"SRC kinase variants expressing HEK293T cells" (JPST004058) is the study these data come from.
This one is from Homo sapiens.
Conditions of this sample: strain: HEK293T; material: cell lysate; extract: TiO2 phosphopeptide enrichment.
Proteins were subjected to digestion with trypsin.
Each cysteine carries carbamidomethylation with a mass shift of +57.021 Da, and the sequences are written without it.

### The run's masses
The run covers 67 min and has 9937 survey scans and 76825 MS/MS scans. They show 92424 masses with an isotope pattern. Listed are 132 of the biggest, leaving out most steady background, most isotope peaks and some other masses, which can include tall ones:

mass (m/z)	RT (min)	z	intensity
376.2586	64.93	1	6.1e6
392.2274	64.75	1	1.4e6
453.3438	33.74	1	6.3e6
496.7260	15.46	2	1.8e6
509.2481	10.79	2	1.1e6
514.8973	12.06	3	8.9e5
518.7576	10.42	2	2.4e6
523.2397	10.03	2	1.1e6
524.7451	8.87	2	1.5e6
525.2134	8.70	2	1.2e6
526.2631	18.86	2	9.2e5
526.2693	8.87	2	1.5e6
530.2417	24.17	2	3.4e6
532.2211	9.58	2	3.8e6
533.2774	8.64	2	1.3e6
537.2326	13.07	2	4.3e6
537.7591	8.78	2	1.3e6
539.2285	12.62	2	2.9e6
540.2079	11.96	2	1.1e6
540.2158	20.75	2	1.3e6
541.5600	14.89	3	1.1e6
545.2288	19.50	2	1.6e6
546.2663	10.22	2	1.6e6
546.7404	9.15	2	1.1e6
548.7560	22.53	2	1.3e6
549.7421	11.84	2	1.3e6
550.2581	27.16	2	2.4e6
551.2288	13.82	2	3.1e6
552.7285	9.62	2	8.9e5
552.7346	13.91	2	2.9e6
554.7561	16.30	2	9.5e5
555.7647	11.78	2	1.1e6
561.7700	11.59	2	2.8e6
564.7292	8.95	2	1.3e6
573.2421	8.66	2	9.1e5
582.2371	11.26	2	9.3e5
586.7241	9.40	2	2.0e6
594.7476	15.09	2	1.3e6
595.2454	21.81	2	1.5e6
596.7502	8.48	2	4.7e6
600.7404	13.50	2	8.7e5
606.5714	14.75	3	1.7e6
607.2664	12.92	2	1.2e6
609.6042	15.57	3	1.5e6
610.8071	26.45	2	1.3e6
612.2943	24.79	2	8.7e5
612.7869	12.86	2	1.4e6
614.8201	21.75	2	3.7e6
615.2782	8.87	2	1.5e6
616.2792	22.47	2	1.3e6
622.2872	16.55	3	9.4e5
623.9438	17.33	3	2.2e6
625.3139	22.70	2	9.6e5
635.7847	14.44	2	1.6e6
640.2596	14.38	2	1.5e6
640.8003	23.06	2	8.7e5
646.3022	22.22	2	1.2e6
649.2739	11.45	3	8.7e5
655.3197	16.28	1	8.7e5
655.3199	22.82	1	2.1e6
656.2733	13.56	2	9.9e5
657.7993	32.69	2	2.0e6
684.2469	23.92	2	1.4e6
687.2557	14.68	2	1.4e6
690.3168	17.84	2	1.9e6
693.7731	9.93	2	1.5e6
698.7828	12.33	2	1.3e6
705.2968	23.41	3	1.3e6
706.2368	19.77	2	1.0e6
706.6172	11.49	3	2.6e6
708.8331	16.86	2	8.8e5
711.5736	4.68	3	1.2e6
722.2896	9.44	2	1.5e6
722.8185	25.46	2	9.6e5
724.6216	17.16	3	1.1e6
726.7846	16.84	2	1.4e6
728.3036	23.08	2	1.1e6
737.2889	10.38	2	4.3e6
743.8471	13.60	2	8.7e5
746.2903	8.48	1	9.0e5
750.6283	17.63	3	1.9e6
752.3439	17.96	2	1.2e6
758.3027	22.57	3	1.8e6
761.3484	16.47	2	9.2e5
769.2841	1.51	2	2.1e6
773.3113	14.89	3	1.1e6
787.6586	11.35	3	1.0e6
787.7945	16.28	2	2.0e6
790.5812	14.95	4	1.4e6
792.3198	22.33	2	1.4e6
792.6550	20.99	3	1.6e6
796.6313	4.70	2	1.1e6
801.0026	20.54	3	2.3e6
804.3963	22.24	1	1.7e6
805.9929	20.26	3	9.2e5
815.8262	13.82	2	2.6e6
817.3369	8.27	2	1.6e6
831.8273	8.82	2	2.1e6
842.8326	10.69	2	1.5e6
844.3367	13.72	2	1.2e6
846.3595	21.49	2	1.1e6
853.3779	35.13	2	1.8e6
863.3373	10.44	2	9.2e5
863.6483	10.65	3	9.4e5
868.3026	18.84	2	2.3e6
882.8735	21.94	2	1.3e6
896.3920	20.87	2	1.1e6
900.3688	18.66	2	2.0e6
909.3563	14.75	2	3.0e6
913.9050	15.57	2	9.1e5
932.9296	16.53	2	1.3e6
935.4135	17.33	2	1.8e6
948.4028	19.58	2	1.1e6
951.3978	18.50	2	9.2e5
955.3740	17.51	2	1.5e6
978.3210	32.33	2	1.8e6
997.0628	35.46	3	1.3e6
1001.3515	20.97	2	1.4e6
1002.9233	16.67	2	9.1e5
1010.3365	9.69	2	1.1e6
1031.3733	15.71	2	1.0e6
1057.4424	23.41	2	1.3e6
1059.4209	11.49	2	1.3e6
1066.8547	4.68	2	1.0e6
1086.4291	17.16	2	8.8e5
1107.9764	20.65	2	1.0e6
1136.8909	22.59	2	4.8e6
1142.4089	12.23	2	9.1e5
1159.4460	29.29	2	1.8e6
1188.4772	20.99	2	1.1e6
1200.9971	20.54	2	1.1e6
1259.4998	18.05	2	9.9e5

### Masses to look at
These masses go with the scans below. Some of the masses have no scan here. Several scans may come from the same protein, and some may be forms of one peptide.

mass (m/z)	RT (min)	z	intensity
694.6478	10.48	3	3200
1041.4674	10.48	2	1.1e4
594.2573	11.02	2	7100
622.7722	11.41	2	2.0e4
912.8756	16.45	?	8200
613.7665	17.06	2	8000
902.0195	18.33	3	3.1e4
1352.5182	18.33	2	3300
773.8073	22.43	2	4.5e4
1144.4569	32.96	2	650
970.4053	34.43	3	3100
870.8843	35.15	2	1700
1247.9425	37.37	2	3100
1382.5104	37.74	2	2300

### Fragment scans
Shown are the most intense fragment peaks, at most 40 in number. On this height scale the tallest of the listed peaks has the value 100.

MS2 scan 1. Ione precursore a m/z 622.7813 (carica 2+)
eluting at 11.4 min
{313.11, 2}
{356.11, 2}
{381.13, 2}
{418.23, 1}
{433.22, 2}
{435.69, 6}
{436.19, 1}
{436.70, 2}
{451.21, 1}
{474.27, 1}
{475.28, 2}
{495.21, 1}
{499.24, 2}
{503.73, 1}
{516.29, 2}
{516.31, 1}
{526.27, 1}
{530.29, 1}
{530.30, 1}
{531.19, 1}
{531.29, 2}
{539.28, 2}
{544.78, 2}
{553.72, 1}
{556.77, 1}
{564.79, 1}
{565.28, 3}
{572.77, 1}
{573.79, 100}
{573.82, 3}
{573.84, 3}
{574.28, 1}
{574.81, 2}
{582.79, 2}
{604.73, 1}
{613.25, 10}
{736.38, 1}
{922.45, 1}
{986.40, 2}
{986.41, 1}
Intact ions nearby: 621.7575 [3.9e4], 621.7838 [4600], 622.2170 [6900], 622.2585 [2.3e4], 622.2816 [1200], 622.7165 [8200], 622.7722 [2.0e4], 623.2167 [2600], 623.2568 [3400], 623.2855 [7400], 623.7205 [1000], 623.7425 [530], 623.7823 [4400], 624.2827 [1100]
Shortlist:
1) S[Phospho]RGQGYVGGQR	probable, 90%
Source protein: Heterogeneous nuclear ribonucleoprotein U-like protein 2 (HNRNPUL2, Q1KMD3)
Peak labels: parent-H3PO4(2+) at 573.79; y5 at 516.29; y10(2+) at 539.28; b3 at 381.13; y7 at 736.38

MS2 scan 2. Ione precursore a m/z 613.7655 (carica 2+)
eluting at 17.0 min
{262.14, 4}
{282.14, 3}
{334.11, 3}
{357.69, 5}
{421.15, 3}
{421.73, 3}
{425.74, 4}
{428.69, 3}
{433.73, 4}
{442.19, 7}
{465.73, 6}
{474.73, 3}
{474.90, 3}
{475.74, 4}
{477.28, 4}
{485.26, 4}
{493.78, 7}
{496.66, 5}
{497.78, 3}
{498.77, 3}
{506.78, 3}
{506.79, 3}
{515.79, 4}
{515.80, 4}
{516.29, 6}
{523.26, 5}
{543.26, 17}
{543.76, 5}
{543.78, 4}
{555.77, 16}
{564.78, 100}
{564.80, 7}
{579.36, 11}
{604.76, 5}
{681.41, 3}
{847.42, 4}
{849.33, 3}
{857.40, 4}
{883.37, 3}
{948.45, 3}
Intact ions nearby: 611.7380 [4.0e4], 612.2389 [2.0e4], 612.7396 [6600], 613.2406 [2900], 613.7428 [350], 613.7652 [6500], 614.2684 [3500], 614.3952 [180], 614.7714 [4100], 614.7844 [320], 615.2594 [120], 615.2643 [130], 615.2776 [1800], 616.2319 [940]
Shortlist:
1) T[Phospho]PTST[Phospho]PVHVK	possible, 55%
2) T[Phospho]PTS[Phospho]TPVHVK	possible, 40%
Same sequence; the site is what is uncertain.
Source protein: YEATS domain-containing protein 2 (YEATS2, Q9ULM3)
Peak labels, assuming the first: parent-H3PO4(2+) at 564.78; y5 at 579.36; b8-H3PO4(2+) at 442.19; y8-H2O(2+) at 465.73; y9(2+) at 523.26; parent-H2O(2+) at 604.76; y8-H3PO4(2+) at 425.74; y7 at 847.42; b8-H3PO4 at 883.37; y8(2+) at 474.73; y8 at 948.45; b3-H3PO4 at 282.14

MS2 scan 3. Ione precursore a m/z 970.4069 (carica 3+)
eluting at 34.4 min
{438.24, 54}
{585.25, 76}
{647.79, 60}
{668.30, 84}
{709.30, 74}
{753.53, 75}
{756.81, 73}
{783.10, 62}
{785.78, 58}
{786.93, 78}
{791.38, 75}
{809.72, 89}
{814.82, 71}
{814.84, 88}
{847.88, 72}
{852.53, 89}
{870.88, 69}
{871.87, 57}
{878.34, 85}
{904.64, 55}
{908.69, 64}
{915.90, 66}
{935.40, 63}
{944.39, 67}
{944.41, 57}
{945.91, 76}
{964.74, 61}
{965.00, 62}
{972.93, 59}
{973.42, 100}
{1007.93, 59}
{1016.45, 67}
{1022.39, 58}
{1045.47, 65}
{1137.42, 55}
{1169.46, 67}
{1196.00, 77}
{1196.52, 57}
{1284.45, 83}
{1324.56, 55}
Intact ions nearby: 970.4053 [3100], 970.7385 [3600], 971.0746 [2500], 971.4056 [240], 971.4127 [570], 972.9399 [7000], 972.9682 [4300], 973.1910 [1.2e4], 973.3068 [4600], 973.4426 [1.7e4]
Shortlist:
1) KPATPAEDDEDDDIDLFGSDNEEEDK	possible, 60%
2) another sequence or form	possible, 40%
Source protein: Elongation factor 1-delta (EEF1D, P29692), if the peptide is right
Peak labels: y7 at 878.34; b11(2+) at 585.25; b14(2+) at 756.81; b16(2+) at 870.88; b19(2+) at 1016.45; y10 at 1169.46; b17-H2O(2+) at 935.40; parent-NH3(3+) at 964.74; b19-NH3(2+) at 1007.93; b18(2+) at 972.93; y9 at 1022.39; b17(2+) at 944.41; internal PATPA at 438.24

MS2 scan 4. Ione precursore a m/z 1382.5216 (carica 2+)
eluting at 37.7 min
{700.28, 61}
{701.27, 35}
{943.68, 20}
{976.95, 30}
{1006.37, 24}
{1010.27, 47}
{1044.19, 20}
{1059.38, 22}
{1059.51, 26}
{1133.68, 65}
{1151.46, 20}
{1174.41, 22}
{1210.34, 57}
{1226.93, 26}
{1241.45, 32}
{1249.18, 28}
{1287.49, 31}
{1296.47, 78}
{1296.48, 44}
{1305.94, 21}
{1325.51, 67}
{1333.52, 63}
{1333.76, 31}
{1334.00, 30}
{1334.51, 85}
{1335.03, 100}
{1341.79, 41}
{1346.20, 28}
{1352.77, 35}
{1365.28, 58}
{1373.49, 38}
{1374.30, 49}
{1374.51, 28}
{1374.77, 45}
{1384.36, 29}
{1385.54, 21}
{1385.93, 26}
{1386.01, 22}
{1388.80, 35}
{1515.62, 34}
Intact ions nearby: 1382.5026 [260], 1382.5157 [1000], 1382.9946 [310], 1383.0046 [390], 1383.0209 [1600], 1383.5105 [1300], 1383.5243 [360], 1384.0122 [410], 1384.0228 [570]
Shortlist:
1) ATPAEDDEDDDIDLFGS[Phospho]DNEEEDK	likely, 80%
2) another sequence or form	unlikely, 20%
Source protein: Elongation factor 1-delta (EEF1D, P29692), if the peptide is right
Peak labels: y22(2+) at 1296.47; parent-H3PO4(2+) at 1333.52; b7 at 700.28; parent-H2O(2+) at 1373.49; b14 at 1515.62; b12 at 1287.49; b11 at 1174.41; b10 at 1059.38; y10-H3PO4 at 1151.46

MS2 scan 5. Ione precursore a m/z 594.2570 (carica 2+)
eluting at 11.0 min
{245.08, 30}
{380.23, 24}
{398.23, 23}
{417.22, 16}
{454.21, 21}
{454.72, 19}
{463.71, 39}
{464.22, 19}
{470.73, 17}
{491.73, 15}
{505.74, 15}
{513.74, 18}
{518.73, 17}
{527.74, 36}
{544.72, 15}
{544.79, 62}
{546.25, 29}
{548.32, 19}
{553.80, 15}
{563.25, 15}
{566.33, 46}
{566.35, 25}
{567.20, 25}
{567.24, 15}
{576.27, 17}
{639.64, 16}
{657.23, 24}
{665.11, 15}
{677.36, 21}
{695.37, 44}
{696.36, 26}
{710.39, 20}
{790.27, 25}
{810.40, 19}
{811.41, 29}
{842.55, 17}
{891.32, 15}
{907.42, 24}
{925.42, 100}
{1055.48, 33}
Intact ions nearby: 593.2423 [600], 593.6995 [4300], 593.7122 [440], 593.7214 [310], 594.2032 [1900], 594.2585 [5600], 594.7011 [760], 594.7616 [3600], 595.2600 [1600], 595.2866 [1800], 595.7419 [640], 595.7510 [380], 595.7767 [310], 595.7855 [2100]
Shortlist:
1) KPATPAEDDED	confident, 99%
Source protein: Elongation factor 1-delta (EEF1D, P29692)
Peak labels: b9 at 925.42; b6 at 566.33; b7 at 695.37; b10(2+) at 527.74; y2-H2O at 245.08; y7 at 790.27; b4-H2O at 380.23; b9-H2O at 907.42; b4 at 398.23; b7-H2O at 677.36; b9-H2O(2+) at 454.21; b8 at 810.40; b6-H2O at 548.32; b10-H2O(2+) at 518.73; y8 at 891.32

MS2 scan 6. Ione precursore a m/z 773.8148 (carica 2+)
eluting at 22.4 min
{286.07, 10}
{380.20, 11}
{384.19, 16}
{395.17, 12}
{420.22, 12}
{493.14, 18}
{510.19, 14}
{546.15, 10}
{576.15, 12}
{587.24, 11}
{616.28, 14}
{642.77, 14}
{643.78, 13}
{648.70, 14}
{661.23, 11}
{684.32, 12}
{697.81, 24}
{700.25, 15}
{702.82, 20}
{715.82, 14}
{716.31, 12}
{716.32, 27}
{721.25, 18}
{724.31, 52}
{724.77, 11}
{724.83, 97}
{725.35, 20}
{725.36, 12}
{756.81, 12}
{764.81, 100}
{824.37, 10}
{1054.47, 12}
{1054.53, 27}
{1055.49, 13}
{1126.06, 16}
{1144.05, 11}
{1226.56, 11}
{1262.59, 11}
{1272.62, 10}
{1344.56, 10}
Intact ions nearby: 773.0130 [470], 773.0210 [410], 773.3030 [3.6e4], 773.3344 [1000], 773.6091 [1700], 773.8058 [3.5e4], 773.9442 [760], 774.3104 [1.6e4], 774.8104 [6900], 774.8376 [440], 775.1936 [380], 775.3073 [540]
Shortlist:
1) HSTS[Phospho]PASSEYSWK	likely, 65%
2) HS[Phospho]TSPASSEYSWK	unlikely, 20%
3) another sequence or form	unlikely, 15%
Same sequence; the site is what is uncertain.
Source protein: Tetratricopeptide repeat protein 14 (TTC14, Q96N46)
Peak labels, assuming the first: parent-H2O(2+) at 764.81; parent-H3PO4(2+) at 724.83; b4 at 493.14; b4-H3PO4 at 395.17; y3 at 420.22; y9 at 1054.47; b6 at 661.23

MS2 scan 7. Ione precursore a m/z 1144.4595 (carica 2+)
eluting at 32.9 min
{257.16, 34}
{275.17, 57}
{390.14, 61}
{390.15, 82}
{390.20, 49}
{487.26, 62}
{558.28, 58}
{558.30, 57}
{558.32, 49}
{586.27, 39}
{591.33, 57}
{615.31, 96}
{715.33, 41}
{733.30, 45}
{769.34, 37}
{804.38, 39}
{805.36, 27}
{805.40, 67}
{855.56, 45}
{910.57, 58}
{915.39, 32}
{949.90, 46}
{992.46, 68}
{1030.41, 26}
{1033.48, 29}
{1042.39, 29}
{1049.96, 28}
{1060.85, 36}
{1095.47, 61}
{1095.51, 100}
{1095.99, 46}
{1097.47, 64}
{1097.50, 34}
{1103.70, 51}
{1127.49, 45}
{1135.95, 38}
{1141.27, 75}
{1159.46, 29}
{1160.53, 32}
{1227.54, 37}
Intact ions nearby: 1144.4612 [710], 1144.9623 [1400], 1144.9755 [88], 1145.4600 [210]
Shortlist:
1) TQCPVFAEVGCS[Phospho]PCGAPDQK	probable, 90%
Source protein: Probable E3 ubiquitin-protein ligase HECTD4 (HECTD4, Q9Y4D8)
Peak labels: y6 at 615.31; y4 at 487.26; b3 at 390.14; parent-H3PO4(2+) at 1095.47; y2 at 275.17; y5 at 558.30; y3 at 390.20; y17(2+) at 949.90; b6-H2O at 715.33; b5 at 586.27; b7 at 804.38; parent-NH3(2+) at 1135.95; y2-H2O at 257.16; b8-H2O at 915.39

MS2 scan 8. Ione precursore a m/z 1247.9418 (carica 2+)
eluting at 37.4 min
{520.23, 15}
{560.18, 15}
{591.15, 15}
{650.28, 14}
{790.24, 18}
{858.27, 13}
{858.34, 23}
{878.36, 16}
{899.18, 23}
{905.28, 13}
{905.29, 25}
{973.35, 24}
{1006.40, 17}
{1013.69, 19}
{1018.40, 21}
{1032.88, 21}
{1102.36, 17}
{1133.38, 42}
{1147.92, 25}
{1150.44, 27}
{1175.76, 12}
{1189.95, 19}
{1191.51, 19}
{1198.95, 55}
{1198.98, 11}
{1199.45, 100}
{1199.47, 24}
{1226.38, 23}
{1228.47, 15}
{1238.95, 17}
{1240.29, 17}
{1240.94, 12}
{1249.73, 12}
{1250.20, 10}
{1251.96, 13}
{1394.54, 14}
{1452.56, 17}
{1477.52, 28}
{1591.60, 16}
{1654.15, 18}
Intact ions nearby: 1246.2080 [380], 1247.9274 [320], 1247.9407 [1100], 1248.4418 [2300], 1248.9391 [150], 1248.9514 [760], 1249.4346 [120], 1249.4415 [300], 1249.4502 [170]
Shortlist:
1) AEDDEDDDIDLFGS[Phospho]DNEEEDK	probable, 85%
2) another sequence or form	unlikely, 15%
Source protein: Elongation factor 1-delta (EEF1D, P29692)
Peak labels: parent-H3PO4(2+)+i at 1199.45; parent-H3PO4(2+) at 1198.95; b10 at 1133.38; y12 at 1477.52; y19(2+) at 1147.92; y17(2+) at 1032.88; b7 at 790.24; y9 at 1102.36; parent-H2O(2+) at 1238.95; b11-H2O at 1228.47; b5 at 560.18; y4 at 520.23; b8 at 905.28

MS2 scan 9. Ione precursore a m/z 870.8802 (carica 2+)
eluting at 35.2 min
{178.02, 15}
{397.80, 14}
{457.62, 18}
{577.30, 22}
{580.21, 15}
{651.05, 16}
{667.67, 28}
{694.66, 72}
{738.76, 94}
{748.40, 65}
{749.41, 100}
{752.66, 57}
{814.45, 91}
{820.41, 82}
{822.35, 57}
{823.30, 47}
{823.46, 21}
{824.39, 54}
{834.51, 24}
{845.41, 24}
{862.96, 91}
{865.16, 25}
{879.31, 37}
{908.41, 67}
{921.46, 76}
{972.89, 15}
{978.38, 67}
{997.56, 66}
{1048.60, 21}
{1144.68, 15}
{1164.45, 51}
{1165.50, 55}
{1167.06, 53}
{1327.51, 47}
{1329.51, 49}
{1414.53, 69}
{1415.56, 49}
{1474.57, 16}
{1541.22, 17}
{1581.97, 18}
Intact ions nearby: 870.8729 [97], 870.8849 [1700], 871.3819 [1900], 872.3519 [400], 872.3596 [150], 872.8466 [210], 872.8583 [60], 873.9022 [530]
Shortlist:
1) VLNSYWVGEDSTY[Phospho]K	probable, 90%
Source protein: Large ribosomal subunit protein eL15 (RPL15, P61313)
Peak labels: y11 at 1414.53; y8 at 978.38; y9 at 1164.45; y10 at 1327.51; y7 at 879.31; b7-NH3 at 845.41; b5 at 577.30

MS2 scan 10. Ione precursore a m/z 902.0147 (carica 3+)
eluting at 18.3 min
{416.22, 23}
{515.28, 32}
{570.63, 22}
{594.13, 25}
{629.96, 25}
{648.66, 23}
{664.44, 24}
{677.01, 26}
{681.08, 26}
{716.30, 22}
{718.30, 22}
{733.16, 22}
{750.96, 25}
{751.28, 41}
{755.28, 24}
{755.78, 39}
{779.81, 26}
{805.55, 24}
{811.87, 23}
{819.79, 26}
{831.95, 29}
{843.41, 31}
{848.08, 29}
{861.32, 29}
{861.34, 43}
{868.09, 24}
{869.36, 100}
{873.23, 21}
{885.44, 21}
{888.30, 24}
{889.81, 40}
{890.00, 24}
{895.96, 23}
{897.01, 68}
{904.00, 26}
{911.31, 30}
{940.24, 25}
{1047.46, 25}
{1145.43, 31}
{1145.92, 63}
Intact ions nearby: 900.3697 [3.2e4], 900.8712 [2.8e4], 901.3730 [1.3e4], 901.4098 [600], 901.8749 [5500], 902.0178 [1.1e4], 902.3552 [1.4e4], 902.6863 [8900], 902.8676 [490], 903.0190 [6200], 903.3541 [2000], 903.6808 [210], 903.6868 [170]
Shortlist:
1) REEDEPEERS[Phospho]GDET[Phospho]PGSEVPGDK	probable, 90%
Source protein: Heterogeneous nuclear ribonucleoprotein U-like protein 2 (HNRNPUL2, Q1KMD3)
Peak labels: parent-H3PO4(3+) at 869.36; y20(2+)+i at 1145.92; y16-H3PO4(2+) at 861.34; b12(2+)+i at 755.78; y5 at 515.28; y20(2+) at 1145.43; b14-H3PO4(2+) at 861.32; b13(2+) at 819.79; b12(2+) at 755.28; y9 at 885.44

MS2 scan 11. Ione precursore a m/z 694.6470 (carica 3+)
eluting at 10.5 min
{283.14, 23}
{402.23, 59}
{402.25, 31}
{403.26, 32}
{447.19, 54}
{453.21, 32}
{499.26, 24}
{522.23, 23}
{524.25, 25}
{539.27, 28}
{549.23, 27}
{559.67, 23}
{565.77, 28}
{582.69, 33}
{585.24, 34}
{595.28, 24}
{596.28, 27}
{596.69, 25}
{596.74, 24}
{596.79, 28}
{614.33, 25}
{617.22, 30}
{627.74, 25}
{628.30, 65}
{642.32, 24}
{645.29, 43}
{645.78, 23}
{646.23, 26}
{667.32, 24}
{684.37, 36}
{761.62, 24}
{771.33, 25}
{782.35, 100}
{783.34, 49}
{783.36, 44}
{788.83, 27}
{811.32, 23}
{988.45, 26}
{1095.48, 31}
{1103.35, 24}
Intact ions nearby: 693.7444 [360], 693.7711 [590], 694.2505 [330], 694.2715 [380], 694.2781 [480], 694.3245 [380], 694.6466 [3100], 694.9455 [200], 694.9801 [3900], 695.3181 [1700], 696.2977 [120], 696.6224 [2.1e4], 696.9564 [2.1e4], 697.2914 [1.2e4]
Shortlist:
1) AAQQAASSSGQGQQAQT[Phospho]PTGK	probable, 90%
Source protein: Casein kinase I isoform alpha (CSNK1A1, P48729)
Peak labels: y7 at 782.35; b7 at 628.30; y4 at 402.23; y8-NH3(2+) at 447.19; y7-H3PO4 at 684.37; b5-NH3 at 453.21; y10 at 1095.48; b6-NH3 at 524.25; y15(2+) at 771.33; y10-H3PO4(2+) at 499.26

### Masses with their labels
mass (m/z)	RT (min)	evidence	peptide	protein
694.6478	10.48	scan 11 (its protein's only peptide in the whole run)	AAQQAASSSGQGQQAQT[Phospho]PTGK	CSNK1A1 (rests on one peptide)
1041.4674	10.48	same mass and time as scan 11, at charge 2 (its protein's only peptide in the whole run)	AAQQAASSSGQGQQAQT[Phospho]PTGK	CSNK1A1 (rests on one peptide)
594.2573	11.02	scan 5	KPATPAEDDED	EEF1D
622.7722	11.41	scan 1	S[Phospho]RGQGYVGGQR	HNRNPUL2
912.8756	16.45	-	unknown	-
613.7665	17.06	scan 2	T[Phospho]PTST[Phospho]PVHVK (site uncertain)	YEATS2
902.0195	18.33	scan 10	REEDEPEERS[Phospho]GDET[Phospho]PGSEVPGDK	HNRNPUL2
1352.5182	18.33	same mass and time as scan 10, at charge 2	REEDEPEERS[Phospho]GDET[Phospho]PGSEVPGDK	HNRNPUL2
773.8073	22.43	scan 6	HSTS[Phospho]PASSEYSWK (site uncertain)	TTC14
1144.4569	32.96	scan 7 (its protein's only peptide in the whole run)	TQCPVFAEVGCS[Phospho]PCGAPDQK	HECTD4 (rests on one peptide)
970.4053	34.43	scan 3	KPATPAEDDEDDDIDLFGSDNEEEDK (uncertain)	EEF1D, if the peptide is right
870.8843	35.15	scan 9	VLNSYWVGEDSTY[Phospho]K	RPL15
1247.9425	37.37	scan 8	AEDDEDDDIDLFGS[Phospho]DNEEEDK	EEF1D
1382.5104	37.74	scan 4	ATPAEDDEDDDIDLFGS[Phospho]DNEEEDK (uncertain)	EEF1D, if the peptide is right

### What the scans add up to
- Scans 1 and 10: 2 peptides of Heterogeneous nuclear ribonucleoprotein U-like protein 2 (HNRNPUL2, Q1KMD3). These scans cover residues 152-174 and 655-665 of its 747 residues.
- Scans 5 and 8: 2 peptides of Elongation factor 1-delta (EEF1D, P29692). These scans cover residues 144-169 of its 281 residues. Scans 3 and 4 may belong here too.